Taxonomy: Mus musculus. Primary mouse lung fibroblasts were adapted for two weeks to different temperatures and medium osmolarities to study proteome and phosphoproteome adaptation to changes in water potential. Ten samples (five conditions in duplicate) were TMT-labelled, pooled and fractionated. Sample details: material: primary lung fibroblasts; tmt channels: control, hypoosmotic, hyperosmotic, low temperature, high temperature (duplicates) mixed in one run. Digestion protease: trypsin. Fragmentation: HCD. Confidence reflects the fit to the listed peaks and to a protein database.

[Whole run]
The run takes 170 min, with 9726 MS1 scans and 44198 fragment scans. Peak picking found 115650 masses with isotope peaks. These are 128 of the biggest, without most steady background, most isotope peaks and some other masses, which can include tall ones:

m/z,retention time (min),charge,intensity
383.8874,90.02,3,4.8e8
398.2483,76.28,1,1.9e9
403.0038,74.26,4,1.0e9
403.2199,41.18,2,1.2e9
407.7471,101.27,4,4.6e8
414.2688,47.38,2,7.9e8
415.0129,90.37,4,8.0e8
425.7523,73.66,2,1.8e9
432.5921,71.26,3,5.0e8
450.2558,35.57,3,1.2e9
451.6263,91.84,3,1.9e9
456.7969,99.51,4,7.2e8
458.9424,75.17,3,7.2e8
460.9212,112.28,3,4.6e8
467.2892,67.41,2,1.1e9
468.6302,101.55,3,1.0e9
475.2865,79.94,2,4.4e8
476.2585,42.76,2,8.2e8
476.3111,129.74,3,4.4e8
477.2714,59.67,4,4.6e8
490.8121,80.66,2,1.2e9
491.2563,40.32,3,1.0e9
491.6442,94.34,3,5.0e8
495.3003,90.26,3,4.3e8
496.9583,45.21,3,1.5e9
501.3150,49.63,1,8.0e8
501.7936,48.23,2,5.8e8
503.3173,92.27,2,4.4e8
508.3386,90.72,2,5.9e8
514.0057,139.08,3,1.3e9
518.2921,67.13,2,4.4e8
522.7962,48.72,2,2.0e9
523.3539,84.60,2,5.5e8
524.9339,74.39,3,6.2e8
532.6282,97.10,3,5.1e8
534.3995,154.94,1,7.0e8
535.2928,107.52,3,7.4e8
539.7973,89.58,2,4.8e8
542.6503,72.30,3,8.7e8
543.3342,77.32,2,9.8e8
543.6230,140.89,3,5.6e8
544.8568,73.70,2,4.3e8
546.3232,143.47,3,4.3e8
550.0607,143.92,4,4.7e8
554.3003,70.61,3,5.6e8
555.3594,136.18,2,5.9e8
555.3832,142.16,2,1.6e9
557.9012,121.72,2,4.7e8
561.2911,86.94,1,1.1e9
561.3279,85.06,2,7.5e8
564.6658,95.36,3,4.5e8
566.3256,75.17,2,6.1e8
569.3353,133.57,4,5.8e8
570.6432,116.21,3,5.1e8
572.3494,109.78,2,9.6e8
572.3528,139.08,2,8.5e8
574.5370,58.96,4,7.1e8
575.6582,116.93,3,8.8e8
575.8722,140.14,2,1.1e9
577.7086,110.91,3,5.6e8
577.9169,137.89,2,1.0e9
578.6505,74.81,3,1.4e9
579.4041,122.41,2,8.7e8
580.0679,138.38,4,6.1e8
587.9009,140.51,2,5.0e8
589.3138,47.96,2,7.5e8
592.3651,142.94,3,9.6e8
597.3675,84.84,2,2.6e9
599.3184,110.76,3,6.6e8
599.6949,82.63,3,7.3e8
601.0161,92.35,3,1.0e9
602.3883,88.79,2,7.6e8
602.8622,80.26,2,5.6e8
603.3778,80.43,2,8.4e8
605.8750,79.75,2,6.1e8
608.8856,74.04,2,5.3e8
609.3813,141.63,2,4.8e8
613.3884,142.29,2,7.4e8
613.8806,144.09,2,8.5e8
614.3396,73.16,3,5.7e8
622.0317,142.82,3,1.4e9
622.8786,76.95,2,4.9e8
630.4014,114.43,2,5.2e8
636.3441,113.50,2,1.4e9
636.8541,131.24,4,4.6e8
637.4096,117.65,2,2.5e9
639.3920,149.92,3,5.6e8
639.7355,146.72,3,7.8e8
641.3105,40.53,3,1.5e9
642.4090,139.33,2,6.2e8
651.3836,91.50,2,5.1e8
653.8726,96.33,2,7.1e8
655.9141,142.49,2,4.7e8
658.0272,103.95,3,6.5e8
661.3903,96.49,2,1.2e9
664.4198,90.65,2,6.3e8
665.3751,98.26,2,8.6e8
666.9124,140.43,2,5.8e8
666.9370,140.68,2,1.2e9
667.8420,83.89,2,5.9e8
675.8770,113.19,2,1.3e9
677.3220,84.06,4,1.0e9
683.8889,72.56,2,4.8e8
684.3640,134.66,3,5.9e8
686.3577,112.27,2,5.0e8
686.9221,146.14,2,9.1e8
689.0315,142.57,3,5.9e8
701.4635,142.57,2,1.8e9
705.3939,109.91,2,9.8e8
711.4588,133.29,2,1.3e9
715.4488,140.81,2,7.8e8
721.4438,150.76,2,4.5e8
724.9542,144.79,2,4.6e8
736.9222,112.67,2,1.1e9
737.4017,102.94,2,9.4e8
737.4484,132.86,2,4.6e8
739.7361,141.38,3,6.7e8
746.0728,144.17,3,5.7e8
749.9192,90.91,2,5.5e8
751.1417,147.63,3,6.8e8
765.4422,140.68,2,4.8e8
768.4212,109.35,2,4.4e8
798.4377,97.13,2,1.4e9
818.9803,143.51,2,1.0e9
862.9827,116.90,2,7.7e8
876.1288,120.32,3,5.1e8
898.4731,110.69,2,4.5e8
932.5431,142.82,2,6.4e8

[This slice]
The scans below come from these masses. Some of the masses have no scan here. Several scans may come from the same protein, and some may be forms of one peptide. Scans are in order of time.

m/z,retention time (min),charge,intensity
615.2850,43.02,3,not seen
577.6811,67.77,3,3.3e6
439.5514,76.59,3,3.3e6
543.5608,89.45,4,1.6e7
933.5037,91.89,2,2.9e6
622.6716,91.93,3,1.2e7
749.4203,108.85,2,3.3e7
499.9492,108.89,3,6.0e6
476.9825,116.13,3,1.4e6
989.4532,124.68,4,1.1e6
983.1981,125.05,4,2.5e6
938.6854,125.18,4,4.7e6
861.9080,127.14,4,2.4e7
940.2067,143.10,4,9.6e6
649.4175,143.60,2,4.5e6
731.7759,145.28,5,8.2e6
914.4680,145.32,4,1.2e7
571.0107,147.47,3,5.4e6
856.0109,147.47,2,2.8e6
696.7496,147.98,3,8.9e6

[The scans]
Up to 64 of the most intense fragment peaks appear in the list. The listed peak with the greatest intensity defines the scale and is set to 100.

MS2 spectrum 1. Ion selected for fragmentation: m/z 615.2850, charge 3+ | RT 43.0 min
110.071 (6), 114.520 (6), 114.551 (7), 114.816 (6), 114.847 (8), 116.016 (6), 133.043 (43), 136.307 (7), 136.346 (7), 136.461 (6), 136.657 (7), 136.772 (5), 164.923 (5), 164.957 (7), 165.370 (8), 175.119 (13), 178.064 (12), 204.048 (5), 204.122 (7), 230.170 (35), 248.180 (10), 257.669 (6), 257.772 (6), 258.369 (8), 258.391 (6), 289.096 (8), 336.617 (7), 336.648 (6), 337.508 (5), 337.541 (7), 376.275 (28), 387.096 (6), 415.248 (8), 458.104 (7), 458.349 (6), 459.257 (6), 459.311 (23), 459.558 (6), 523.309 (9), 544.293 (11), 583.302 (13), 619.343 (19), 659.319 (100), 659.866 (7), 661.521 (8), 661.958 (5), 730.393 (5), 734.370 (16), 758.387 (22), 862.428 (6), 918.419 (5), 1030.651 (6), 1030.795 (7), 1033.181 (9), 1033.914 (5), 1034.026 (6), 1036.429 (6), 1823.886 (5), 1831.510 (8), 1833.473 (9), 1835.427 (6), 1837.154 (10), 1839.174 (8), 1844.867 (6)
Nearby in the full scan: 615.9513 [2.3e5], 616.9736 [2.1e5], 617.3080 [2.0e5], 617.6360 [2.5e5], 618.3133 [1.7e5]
Putative IDs:
#1 [TMT6plex]-ANEDVC[Carbamidomethyl]QDC[Carbamidomethyl]M[Oxidation]K[TMT6plex] (0.99)
Peak labels:
133.04: imm. C(cam)
230.17: intact tag
376.28: y1
415.25: b2
459.31: y2-CH4SO
523.31: y2
544.29: b3
619.34: y3-CH4SO
659.32: b4
730.39: a5
734.37: y4-CH4SO
758.39: b5
862.43: y5-CH4SO
918.42: b6

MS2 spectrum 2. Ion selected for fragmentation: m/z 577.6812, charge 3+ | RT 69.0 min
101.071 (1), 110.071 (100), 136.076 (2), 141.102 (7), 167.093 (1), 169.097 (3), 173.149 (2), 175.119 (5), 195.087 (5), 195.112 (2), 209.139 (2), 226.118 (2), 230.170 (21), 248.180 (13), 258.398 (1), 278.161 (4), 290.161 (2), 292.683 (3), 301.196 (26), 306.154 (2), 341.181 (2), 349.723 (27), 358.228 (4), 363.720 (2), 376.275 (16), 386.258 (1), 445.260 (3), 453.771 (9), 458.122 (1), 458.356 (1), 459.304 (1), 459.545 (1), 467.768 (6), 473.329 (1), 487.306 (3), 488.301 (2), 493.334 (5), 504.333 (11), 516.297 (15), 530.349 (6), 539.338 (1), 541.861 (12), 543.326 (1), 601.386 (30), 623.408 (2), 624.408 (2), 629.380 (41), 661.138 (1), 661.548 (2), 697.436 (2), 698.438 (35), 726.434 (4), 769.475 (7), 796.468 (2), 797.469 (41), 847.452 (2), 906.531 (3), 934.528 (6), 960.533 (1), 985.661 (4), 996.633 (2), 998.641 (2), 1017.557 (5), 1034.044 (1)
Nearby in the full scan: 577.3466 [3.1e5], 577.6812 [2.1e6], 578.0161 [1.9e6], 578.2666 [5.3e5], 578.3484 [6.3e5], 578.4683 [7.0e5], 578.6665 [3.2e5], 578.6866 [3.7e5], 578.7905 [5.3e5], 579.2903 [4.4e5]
Putative IDs:
#1 [TMT6plex]-QSALPAHVPPQK[TMT6plex] (0.99)
Peak labels:
101.07: imm. Q
110.07: imm. H
141.10: int. PA-CO
169.10: int. PA
195.11: int. PP
226.12: int. PQ
230.17: intact tag
292.68: y3-NH3²⁺
301.20: y3²⁺
306.15: int. PAH
349.72: y4²⁺
358.23: b1
376.28: y1
445.26: b2
467.77: b7²⁺
487.31: y2-NH3
488.30: a3
504.33: y2
516.30: b3
601.39: y3
629.38: b4
698.44: y4
726.43: b5
769.48: a6
797.47: b6
906.53: a7
934.53: b7

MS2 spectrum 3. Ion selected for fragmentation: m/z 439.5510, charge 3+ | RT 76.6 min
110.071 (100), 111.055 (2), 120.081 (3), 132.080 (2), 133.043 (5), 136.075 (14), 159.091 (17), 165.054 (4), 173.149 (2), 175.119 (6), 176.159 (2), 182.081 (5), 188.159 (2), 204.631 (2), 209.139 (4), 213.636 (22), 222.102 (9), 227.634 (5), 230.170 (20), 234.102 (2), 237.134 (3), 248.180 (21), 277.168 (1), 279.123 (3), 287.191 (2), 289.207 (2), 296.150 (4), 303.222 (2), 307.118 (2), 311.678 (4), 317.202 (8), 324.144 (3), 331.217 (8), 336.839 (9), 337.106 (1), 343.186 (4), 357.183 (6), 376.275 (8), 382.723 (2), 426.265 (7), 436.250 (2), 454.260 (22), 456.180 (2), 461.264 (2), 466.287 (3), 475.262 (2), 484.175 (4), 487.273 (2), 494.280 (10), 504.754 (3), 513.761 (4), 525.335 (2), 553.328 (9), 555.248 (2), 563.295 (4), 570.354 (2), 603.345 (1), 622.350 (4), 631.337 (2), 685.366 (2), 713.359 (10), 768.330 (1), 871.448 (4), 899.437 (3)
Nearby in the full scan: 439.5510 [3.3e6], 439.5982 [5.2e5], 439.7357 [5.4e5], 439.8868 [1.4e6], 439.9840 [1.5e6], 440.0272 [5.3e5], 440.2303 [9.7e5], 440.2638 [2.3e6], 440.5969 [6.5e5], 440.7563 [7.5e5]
Putative IDs:
#1 [TMT6plex]-SHVC[Carbamidomethyl]WHVY (0.95)
Peak labels:
110.07: imm. H
133.04: imm. C(cam)
136.08: imm. Y
159.09: imm. W
182.08: y1
209.14: int. HV-CO
227.63: b2²⁺
230.17: intact tag
237.13: int. HV
277.17: b3²⁺
289.21: a1
296.15: int. WH-CO
317.20: b1
324.14: int. WH
357.18: b4²⁺
426.27: a2
436.25: b2-H2O
454.26: b2
484.18: int. C[Carbamidomethyl]WH
525.34: a3
553.33: b3
685.37: a4
713.36: b4
871.45: a5
899.44: b5

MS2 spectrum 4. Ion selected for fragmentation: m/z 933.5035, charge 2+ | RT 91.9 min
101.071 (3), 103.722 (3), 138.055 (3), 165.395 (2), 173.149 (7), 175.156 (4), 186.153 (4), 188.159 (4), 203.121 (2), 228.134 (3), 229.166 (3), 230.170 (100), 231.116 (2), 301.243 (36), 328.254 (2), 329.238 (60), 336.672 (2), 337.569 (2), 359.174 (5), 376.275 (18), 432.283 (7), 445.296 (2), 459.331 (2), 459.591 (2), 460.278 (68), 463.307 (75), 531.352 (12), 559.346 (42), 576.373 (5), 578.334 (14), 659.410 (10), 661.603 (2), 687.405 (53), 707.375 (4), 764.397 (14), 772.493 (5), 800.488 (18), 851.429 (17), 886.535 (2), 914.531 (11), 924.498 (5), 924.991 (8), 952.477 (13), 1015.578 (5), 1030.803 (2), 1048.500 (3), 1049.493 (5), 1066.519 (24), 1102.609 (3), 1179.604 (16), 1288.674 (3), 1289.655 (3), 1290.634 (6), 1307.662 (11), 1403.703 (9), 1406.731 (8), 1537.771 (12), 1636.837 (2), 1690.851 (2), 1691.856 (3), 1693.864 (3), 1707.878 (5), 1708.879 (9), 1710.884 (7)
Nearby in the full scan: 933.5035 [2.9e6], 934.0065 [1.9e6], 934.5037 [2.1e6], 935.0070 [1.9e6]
Putative IDs:
#1 [TMT6plex]-VMVQINTSGEDSK[TMT6plex] (0.99)
Peak labels:
101.07: imm. Q
203.12: int. MV-CO
228.13: int. VQ
230.17: intact tag
231.12: int. MV
301.24: a1
329.24: b1
359.17: int. MVQ
376.28: y1
432.28: a2
445.30: y2-H2O
460.28: b2
463.31: y2
531.35: a3
559.35: b3
578.33: y3
659.41: a4
687.41: b4
707.38: y4
764.40: y5
772.49: a5
800.49: b5
851.43: y6
886.54: a6
914.53: b6
924.50: p-H2O²⁺
924.99: p-NH3²⁺
952.48: y7
1015.58: b7
1048.50: y8-H2O
1049.49: y8-NH3
1066.52: y8
1102.61: b8
1179.60: y9
1288.67: b10
1289.66: y10-H2O
1290.63: y10-NH3
1307.66: y10
1403.70: b11
1406.73: y11
1537.77: y12

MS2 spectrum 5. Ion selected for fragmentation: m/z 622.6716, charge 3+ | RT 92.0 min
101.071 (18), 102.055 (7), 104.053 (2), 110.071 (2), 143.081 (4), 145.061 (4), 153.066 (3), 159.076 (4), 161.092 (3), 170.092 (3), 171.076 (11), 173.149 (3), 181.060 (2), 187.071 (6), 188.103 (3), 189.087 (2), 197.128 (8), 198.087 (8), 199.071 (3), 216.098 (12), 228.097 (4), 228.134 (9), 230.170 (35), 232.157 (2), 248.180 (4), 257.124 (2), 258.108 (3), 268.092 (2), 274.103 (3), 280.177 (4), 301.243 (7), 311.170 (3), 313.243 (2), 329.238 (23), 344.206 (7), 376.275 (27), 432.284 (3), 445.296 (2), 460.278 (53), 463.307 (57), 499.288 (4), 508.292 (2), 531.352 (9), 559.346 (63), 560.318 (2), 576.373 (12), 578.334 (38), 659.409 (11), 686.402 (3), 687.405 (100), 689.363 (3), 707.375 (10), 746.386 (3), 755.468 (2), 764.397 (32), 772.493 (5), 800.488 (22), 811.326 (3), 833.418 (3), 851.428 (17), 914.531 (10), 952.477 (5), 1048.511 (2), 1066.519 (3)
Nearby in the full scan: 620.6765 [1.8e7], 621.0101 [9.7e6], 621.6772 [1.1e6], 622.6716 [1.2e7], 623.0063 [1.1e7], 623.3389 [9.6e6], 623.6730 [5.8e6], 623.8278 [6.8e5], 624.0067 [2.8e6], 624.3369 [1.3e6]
Same neutral mass as scan 4, in a different charge state and at about the same time. The peaks in common include scan 4's y1, y2, y3, y4, y5, y6, y7 and y8.
Putative IDs:
#1 [TMT6plex]-VMVQINTSGEDSK[TMT6plex] (0.99)
Peak labels:
101.07: imm. Q
102.06: imm. E
104.05: imm. M
145.06: int. SG
159.08: int. GE-CO
161.09: int. TS-CO
171.08: int. TS-H2O
187.07: int. GE
188.10: int. NT-CO
189.09: int. TS
198.09: int. NT-H2O
216.10: int. NT
228.13: int. VQ
230.17: intact tag
232.16: y2²⁺
274.10: int. SGE
301.24: a1
329.24: b1
376.28: y1
432.28: a2
445.30: y2-H2O
460.28: b2
463.31: y2
531.35: a3
559.35: b3
560.32: y3-H2O
578.33: y3
659.41: a4
687.41: b4
689.36: y4-H2O
707.38: y4
746.39: y5-H2O
764.40: y5
772.49: a5
800.49: b5
833.42: y6-H2O
851.43: y6
914.53: b6
952.48: y7
1048.51: y8-H2O
1066.52: y8

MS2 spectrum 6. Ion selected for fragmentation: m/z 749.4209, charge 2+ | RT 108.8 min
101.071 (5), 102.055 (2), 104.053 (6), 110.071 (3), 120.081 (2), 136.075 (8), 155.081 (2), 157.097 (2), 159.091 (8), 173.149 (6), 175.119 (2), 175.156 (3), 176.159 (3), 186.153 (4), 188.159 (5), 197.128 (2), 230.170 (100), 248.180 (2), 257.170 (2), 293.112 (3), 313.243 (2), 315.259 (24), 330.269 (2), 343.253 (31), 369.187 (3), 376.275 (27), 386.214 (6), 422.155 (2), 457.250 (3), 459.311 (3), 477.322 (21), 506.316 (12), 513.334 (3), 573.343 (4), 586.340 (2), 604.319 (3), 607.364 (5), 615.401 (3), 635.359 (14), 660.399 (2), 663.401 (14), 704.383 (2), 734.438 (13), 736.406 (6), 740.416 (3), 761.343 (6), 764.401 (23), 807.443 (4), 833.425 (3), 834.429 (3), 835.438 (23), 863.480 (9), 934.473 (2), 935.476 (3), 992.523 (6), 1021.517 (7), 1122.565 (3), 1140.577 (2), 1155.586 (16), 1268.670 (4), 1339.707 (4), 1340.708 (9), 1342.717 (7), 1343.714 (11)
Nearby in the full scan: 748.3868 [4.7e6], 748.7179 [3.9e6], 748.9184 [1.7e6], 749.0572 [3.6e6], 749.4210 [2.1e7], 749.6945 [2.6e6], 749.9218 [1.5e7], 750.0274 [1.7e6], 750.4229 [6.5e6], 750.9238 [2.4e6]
Putative IDs:
#1 [TMT6plex]-IYEEAWTK[TMT6plex] (0.99)
Peak labels:
102.06: imm. E
136.08: imm. Y
159.09: imm. W
230.17: intact tag
293.11: int. YE
315.26: a1
343.25: b1
376.28: y1
422.16: int. YEE
459.31: y2-H2O
477.32: y2
506.32: b2
607.36: a3
635.36: b3
663.40: y3
734.44: y4
736.41: a4
740.42: p-H2O²⁺
764.40: b4
807.44: a5
835.44: b5
863.48: y5
992.52: y6
1021.52: b6
1122.57: b7
1155.59: y7

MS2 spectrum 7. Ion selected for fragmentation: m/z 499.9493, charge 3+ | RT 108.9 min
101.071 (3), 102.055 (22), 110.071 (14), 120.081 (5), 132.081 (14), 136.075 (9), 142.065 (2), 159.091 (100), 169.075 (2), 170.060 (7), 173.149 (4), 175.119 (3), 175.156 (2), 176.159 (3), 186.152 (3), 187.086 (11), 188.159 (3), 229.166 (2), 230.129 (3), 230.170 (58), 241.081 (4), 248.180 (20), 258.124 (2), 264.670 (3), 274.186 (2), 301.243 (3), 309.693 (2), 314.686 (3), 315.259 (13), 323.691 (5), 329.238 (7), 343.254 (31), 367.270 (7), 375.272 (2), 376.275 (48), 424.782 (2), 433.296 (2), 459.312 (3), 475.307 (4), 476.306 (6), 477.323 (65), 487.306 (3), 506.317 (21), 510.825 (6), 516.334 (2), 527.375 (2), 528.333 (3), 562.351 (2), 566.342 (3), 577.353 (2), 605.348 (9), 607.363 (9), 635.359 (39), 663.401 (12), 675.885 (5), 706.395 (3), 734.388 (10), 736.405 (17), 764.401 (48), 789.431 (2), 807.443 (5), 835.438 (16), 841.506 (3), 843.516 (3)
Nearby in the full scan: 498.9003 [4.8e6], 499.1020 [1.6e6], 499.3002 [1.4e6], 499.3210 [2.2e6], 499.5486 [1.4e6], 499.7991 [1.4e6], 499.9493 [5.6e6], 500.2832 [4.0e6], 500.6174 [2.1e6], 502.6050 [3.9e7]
The same neutral mass as scan 6, in a different charge state and at about the same time. Recurring here: that scan's b1, b2, b3, b4, b5, y1, y2 and y3.
Putative IDs:
#1 [TMT6plex]-IYEEAWTK[TMT6plex] (0.99)
Peak labels:
102.06: imm. E
136.08: imm. Y
159.09: imm. W
230.13: int. AW-CO
230.17: intact tag
258.12: int. AW
315.26: a1
323.69: y3-NH3²⁺
343.25: b1
376.28: y1
459.31: y2-H2O
477.32: y2
506.32: b2
607.36: a3
635.36: b3
663.40: y3
736.41: a4
764.40: b4
807.44: a5
835.44: b5

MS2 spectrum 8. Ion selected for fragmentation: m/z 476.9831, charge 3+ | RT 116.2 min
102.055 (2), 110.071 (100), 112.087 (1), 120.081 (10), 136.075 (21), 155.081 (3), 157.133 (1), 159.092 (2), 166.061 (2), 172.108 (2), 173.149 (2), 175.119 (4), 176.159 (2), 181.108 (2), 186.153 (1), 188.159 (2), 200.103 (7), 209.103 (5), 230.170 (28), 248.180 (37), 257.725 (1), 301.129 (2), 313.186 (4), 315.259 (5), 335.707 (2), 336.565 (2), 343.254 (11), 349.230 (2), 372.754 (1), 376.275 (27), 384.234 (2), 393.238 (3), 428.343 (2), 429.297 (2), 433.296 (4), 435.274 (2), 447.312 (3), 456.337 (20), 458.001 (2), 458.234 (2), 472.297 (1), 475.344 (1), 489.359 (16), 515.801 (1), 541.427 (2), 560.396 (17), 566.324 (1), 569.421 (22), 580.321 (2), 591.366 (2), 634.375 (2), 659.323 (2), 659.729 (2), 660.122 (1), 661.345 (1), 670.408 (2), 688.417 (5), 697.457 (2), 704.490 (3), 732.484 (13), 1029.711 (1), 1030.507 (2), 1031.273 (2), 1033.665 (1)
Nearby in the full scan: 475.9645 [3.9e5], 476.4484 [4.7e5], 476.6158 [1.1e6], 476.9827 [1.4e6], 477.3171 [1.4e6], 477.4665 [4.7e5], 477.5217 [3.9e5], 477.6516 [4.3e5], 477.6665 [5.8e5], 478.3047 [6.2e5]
Putative IDs:
#1 [TMT6plex]-ILLYHAIK[TMT6plex] (0.99)
Peak labels:
110.07: imm. H
136.08: imm. Y
181.11: int. HA-CO
209.10: int. HA
230.17: intact tag
301.13: int. YH
315.26: a1
343.25: b1
349.23: y4²⁺
376.28: y1
428.34: a2
435.27: b5²⁺
456.34: b2
489.36: y2
541.43: a3
560.40: y3
569.42: b3
697.46: y4
704.49: a4
732.48: b4

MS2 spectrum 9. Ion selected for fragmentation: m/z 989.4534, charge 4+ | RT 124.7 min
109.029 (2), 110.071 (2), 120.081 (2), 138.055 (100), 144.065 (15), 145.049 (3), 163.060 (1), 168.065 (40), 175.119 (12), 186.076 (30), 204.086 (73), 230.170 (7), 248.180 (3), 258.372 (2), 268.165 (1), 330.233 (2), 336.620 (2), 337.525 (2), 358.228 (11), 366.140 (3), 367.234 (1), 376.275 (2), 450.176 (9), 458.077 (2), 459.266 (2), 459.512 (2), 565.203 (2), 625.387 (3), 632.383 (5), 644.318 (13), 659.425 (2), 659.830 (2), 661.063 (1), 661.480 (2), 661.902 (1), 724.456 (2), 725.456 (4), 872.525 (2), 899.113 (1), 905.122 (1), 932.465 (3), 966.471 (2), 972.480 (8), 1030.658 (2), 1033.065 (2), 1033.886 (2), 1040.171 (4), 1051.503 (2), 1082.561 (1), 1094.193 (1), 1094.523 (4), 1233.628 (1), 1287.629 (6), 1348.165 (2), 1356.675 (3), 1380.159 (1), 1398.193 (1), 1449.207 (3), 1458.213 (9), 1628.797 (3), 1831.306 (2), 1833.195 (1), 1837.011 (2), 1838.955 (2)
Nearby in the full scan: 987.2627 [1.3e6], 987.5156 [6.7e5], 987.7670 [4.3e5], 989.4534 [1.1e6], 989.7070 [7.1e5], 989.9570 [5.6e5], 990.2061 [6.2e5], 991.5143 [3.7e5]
Putative IDs:
#1 [TMT6plex]-TNSSFIQGFVDHVK[TMT6plex]EDC[Carbamidomethyl]DR plus an N-glycan near 1241 Da; its composition is open, taking the precursor as the M+1 isotope peak (0.90)
Peak labels:
110.07: imm. H
120.08: imm. F
138.06: HexNAc fragment oxonium
144.07: HexNAc fragment oxonium
168.07: HexNAc-2H2O oxonium
175.12: y1
186.08: HexNAc-H2O oxonium
204.09: HexNAc oxonium
230.17: intact tag
366.14: HexHexNAc oxonium
450.18: y3
565.20: y4
644.32: y8²⁺
972.48: Y1³⁺
1040.17: Y2³⁺
1051.50: y6
1094.19: Y3³⁺
1094.52: Y3³⁺+i
1287.63: y8
1356.68: Y0²⁺
1458.21: Y1²⁺

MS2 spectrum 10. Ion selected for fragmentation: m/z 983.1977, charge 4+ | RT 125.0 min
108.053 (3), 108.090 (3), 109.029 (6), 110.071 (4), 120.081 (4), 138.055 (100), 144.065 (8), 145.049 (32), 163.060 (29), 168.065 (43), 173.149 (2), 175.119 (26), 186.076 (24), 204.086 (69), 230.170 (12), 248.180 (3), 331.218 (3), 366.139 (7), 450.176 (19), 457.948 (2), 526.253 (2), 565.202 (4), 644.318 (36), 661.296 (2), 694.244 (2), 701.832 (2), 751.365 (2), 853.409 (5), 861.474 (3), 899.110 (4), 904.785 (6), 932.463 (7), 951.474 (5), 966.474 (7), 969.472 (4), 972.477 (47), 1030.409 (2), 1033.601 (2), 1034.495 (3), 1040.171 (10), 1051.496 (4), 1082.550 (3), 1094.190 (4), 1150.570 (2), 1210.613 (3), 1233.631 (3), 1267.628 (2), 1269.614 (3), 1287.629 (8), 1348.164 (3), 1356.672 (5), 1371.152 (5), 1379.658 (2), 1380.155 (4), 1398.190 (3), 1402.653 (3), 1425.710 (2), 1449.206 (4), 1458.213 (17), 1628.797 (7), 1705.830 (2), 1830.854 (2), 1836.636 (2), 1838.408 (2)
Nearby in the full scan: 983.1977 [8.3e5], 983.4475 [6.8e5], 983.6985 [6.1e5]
Putative IDs:
#1 [TMT6plex]-TN[Glycan:HexNAc2Hex5]SSFIQGFVDHVK[TMT6plex]EDC[Carbamidomethyl]DR picked at isotope +1 (0.90)
Peak labels:
110.07: imm. H
120.08: imm. F
138.06: HexNAc fragment oxonium
144.07: HexNAc fragment oxonium
168.07: HexNAc-2H2O oxonium
175.12: y1
186.08: HexNAc-H2O oxonium
204.09: HexNAc oxonium
230.17: intact tag
331.22: b1
366.14: HexHexNAc oxonium
450.18: y3
526.25: y6²⁺
565.20: y4
644.32: y8²⁺
694.24: y5
701.83: y9²⁺
751.37: y10²⁺
853.41: y12²⁺
904.79: Y0³⁺
972.48: Y1³⁺
1040.17: Y2³⁺
1051.50: y6
1094.19: Y3³⁺
1150.57: y7
1269.61: b18²⁺
1287.63: y8
1356.67: Y0²⁺
1402.65: y9
1425.71: b11
1458.21: Y1²⁺

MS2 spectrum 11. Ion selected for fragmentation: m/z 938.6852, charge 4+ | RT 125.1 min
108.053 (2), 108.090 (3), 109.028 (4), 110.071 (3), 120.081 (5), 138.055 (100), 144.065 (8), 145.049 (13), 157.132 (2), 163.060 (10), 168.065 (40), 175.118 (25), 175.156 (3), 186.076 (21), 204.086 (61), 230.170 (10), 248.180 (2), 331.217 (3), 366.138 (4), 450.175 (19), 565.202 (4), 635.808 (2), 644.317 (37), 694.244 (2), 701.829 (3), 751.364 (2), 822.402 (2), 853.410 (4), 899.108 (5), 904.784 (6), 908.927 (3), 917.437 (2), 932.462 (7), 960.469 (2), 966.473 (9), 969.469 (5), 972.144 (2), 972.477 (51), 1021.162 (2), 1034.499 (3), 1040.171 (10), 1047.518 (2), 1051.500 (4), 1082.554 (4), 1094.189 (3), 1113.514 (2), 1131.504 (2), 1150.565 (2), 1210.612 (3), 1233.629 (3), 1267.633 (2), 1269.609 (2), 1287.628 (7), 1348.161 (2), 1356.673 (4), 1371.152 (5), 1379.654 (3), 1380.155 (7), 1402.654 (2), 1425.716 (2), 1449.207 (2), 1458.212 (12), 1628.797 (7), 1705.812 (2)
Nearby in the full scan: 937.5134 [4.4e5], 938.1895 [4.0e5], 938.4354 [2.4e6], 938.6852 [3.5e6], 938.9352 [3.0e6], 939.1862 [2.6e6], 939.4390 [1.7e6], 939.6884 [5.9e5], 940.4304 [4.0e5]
Putative IDs:
#1 [TMT6plex]-TN[Glycan:HexNAc2Hex3Fuc1]SSFIQGFVDHVK[TMT6plex]EDC[Carbamidomethyl]DR picked at isotope +1 (0.90)
Peak labels:
110.07: imm. H
120.08: imm. F
138.06: HexNAc fragment oxonium
144.07: HexNAc fragment oxonium
168.07: HexNAc-2H2O oxonium
175.12: y1
186.08: HexNAc-H2O oxonium
204.09: HexNAc oxonium
230.17: intact tag
331.22: b1
366.14: HexHexNAc oxonium
450.18: y3
565.20: y4
635.81: y8-NH3²⁺
644.32: y8²⁺
694.24: y5
701.83: y9²⁺
751.36: y10²⁺
853.41: y12²⁺
904.78: Y0³⁺
908.93: y13-NH3²⁺
917.44: y13²⁺
972.48: Y1³⁺
1021.16: Y1+Fuc³⁺
1040.17: Y2³⁺
1047.52: y15²⁺
1051.50: y6
1094.19: Y3³⁺
1150.57: y7
1269.61: b18²⁺
1287.63: y8
1356.67: Y0²⁺
1402.65: y9
1425.72: b11
1458.21: Y1²⁺
1705.81: y12

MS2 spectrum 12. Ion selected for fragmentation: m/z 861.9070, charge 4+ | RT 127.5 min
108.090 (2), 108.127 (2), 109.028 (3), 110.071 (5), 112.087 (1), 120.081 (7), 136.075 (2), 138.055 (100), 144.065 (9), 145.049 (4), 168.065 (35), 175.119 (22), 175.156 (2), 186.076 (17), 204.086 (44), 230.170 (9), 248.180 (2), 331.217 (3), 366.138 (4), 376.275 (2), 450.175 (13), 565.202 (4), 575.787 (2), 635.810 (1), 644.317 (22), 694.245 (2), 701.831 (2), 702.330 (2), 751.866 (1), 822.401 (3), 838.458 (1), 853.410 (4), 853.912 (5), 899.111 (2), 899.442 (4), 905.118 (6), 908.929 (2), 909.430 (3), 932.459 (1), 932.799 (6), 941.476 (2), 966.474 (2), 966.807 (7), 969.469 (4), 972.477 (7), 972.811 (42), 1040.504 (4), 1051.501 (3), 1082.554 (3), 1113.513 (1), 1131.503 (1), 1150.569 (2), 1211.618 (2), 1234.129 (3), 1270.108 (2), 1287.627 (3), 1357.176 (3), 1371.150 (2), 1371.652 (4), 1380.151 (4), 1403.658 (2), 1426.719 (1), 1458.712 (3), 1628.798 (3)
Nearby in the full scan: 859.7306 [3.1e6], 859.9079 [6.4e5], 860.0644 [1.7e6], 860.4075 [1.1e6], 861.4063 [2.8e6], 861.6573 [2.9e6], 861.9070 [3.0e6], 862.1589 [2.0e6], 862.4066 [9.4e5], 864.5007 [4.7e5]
Putative IDs: no confident match

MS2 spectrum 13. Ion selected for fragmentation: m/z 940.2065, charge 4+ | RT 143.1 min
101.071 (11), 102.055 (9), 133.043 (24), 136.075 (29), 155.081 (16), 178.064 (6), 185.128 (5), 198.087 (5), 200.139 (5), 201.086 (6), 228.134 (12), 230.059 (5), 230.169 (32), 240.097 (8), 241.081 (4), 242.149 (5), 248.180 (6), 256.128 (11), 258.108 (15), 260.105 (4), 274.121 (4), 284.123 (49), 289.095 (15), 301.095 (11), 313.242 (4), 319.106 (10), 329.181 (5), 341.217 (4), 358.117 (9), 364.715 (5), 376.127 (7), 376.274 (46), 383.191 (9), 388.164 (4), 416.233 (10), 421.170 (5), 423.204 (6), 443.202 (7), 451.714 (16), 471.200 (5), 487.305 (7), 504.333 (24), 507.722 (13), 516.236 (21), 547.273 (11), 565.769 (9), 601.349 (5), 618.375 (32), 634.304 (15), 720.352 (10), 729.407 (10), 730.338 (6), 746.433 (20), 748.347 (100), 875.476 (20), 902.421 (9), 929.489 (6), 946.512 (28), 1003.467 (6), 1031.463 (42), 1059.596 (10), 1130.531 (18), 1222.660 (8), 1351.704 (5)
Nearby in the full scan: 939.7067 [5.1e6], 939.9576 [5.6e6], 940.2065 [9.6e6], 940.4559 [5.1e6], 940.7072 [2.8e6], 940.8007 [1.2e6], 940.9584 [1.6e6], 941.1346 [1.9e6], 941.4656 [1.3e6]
Putative IDs:
#1 [TMT6plex]-GEMSNPGEVC[Carbamidomethyl]SALNLC[Carbamidomethyl]QSLQEYLAEQNQK[TMT6plex] picked at isotope +2 (0.90)
#2 [TMT6plex]-GEMSNPGEVC[Carbamidomethyl]SALN[Deamidated]LC[Carbamidomethyl]QSLQEYLAEQNQK[TMT6plex] picked at isotope +1 (0.05)
Deamidation and a 13C precursor both add about 1 Da.
Peak labels (best match):
101.07: imm. Q
102.06: imm. E
133.04: imm. C(cam)
136.08: imm. Y
155.08: int. PG
185.13: int. AL
200.14: int. LN-CO
201.09: int. AE
228.13: int. LN
230.17: intact tag
240.10: int. QE-H2O
242.15: int. LQ
258.11: int. QE
260.11: int. VC[Carbamidomethyl]
274.12: int. LC[Carbamidomethyl]
284.12: int. PGE
289.10: int. C[Carbamidomethyl]Q
301.10: int. C[Carbamidomethyl]SA-H2O
319.11: int. C[Carbamidomethyl]SA
329.18: int. QSL
341.22: int. LNL
358.12: int. C[Carbamidomethyl]QS-H2O
376.13: int. C[Carbamidomethyl]QS
376.27: y1
383.19: int. PGEV
388.16: int. NLC[Carbamidomethyl]
416.23: b2
421.17: int. QEY
487.31: y2-NH3
504.33: y2
547.27: b3
601.35: y3-NH3
618.38: y3
634.30: b4
720.35: a5
729.41: y4-NH3
730.34: b5-H2O
746.43: y4
748.35: b5
875.48: y5
902.42: b7
929.49: y6-NH3
946.51: y6
1003.47: a8
1031.46: b8
1059.60: y7
1130.53: b9
1222.66: y8
1351.70: y9

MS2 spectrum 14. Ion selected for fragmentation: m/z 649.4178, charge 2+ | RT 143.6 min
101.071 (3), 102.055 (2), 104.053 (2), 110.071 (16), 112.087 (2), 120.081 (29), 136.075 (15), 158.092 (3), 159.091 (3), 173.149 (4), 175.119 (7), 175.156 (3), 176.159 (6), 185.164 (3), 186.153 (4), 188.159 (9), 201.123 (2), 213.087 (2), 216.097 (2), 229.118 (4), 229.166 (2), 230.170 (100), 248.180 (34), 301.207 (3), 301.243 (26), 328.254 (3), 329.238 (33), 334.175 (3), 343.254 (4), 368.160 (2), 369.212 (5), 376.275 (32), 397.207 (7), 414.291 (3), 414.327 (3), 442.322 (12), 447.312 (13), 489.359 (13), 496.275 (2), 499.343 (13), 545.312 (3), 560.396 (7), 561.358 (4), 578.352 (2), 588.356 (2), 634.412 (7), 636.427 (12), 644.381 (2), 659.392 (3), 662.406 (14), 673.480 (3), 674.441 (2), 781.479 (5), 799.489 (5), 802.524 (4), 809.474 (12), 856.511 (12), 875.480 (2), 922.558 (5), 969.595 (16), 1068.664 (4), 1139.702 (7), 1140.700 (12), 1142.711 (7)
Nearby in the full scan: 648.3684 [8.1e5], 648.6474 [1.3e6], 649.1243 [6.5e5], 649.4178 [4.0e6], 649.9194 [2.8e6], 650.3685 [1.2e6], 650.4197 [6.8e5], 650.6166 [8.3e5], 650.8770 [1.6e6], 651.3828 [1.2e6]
Putative IDs:
#1 [TMT6plex]-VLGYFLK[TMT6plex] (0.99)
Peak labels:
120.08: imm. F
136.08: imm. Y
230.17: intact tag
301.24: a1
329.24: b1
334.18: int. LGY
368.16: int. GYF
376.28: y1
414.33: a2
442.32: b2
489.36: y2
499.34: b3
634.41: a4
636.43: y3
662.41: b4
781.48: y4-H2O
799.49: y4
809.47: b5
856.51: y5
922.56: b6
969.60: y6

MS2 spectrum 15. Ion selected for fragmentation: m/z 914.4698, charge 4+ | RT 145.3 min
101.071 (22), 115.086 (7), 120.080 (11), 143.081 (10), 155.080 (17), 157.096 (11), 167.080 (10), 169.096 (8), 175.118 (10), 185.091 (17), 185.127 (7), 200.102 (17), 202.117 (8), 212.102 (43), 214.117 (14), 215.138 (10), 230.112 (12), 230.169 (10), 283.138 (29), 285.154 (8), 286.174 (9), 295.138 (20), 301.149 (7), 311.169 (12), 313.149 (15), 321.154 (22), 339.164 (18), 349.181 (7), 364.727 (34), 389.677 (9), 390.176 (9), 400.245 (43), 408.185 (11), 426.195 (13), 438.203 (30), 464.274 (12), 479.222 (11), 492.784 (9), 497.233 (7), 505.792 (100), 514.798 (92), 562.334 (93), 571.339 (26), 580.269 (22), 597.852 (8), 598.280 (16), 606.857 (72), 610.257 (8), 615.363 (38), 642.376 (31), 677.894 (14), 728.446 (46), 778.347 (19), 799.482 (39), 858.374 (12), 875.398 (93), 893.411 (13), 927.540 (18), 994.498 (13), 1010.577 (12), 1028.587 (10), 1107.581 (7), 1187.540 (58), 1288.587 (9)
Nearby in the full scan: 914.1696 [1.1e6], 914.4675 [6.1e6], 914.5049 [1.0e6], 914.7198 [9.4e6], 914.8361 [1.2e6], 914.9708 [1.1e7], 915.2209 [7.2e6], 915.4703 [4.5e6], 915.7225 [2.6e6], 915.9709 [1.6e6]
Putative IDs:
#1 [TMT6plex]-SVAGALAQTLAAAAASVSTPGPSSATPSQPPATC[Carbamidomethyl]SSR (0.90)
Peak labels:
101.07: imm. Q
175.12: y1
200.10: int. AGA
212.10: int. AAS-H2O
214.12: int. AAA
230.11: int. AAS
230.17: intact tag
283.14: int. AQT-H2O
285.15: int. AAAA
286.17: int. TLA
295.14: int. PSQ-H2O
301.15: int. AQT
313.15: int. PSQ
339.16: int. PGPS
349.18: y3
389.68: y7²⁺
426.20: int. PGPSS
438.20: y8²⁺
497.23: int. PGPSSA
610.26: y5
615.36: b5
728.45: b6
778.35: y7
799.48: b7
858.37: y8-NH3
875.40: y8
927.54: b8
1010.58: b9-H2O
1028.59: b9
1187.54: y11
1288.59: y12

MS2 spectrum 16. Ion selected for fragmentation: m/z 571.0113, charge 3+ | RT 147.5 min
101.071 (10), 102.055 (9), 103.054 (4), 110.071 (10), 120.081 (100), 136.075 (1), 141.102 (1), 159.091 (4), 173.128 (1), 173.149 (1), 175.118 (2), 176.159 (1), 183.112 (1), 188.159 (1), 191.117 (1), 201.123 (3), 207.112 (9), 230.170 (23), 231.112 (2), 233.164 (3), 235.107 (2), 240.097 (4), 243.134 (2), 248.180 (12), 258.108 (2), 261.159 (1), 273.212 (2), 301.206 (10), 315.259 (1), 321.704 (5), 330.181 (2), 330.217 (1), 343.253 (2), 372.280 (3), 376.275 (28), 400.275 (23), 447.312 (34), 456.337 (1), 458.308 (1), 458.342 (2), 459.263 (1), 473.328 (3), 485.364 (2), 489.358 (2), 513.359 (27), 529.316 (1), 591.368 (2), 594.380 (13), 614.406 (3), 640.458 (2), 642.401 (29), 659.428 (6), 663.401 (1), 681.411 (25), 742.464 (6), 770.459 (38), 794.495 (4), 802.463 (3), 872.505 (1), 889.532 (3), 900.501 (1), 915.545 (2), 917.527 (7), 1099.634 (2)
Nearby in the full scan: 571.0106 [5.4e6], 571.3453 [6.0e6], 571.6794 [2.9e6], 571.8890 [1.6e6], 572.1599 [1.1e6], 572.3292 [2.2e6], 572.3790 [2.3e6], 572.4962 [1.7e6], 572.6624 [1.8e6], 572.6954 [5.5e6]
Putative IDs:
#1 [TMT6plex]-AVLEQFLSFAK[TMT6plex] (0.99)
Peak labels:
101.07: imm. Q
102.06: imm. E
120.08: imm. F
173.13: int. LS-CO
183.11: int. LS-H2O
201.12: int. LS
207.11: int. SF-CO
230.17: intact tag
233.16: int. FL-CO
235.11: int. SF
240.10: int. EQ-H2O
243.13: int. LE
258.11: int. EQ
261.16: int. FL
273.21: a1
301.21: b1
372.28: a2
376.28: y1
400.28: b2
447.31: y2
485.36: a3
513.36: b3
594.38: y3
614.41: a4
642.40: b4
663.40: y4-H2O
681.41: y4
742.46: a5
770.46: b5
794.50: y5
889.53: a6
900.50: b6-NH3
917.53: b6
1099.63: b8-H2O

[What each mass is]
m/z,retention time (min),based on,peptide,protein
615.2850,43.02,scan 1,[TMT6plex]-ANEDVC[Carbamidomethyl]QDC[Carbamidomethyl]M[Oxidation]K[TMT6plex],Psap
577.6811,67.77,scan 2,[TMT6plex]-QSALPAHVPPQK[TMT6plex],Psap
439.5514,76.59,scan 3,[TMT6plex]-SHVC[Carbamidomethyl]WHVY,Naa15 (or a close relative)
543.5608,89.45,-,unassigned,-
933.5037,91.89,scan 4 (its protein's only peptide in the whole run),[TMT6plex]-VMVQINTSGEDSK[TMT6plex],Plpbp (rests on one peptide)
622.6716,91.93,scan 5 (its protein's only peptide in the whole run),[TMT6plex]-VMVQINTSGEDSK[TMT6plex],Plpbp (rests on one peptide)
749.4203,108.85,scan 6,[TMT6plex]-IYEEAWTK[TMT6plex],Naa15
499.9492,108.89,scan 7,[TMT6plex]-IYEEAWTK[TMT6plex],Naa15
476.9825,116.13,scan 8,[TMT6plex]-ILLYHAIK[TMT6plex],Nbea
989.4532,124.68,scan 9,"[TMT6plex]-TNSSFIQGFVDHVK[TMT6plex]EDC[Carbamidomethyl]DR plus an N-glycan near 1241 Da; its composition is open, taking the precursor as the M+1 isotope peak",Psap
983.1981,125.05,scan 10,[TMT6plex]-TN[Glycan:HexNAc2Hex5]SSFIQGFVDHVK[TMT6plex]EDC[Carbamidomethyl]DR picked at isotope +1,Psap
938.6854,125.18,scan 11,[TMT6plex]-TN[Glycan:HexNAc2Hex3Fuc1]SSFIQGFVDHVK[TMT6plex]EDC[Carbamidomethyl]DR picked at isotope +1,Psap
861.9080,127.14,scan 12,unassigned,-
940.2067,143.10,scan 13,[TMT6plex]-GEMSNPGEVC[Carbamidomethyl]SALNLC[Carbamidomethyl]QSLQEYLAEQNQK[TMT6plex] picked at isotope +2,Psap
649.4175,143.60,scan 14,[TMT6plex]-VLGYFLK[TMT6plex],Nbea
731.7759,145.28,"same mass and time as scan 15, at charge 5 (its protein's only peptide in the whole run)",[TMT6plex]-SVAGALAQTLAAAAASVSTPGPSSATPSQPPATC[Carbamidomethyl]SSR,Tsc22d2 (rests on one peptide)
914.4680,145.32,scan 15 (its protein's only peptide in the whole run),[TMT6plex]-SVAGALAQTLAAAAASVSTPGPSSATPSQPPATC[Carbamidomethyl]SSR,Tsc22d2 (rests on one peptide)
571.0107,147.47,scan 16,[TMT6plex]-AVLEQFLSFAK[TMT6plex],Nbea
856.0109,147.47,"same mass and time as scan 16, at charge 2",[TMT6plex]-AVLEQFLSFAK[TMT6plex],Nbea
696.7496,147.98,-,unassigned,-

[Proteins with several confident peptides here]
- Scans 1, 2, 9, 10, 11 and 13: 4 peptides of Prosaposin (Psap, Q61207). These scans cover residues 123-151, 192-202, 213-231 and 426-437 of its 557 residues.
- Scans 3, 6 and 7: 2 peptides of N-alpha-acetyltransferase 15, NatA auxiliary subunit (Naa15, Q80UM3). These scans cover residues 79-86 and 279-286 of its 865 residues. 1 of the peptides could also come from a close relative.
- Scans 8, 14 and 16: 3 peptides of Neurobeachin (Nbea, Q9EPN1). These scans cover residues 559-569, 758-764 and 912-919 of its 2936 residues.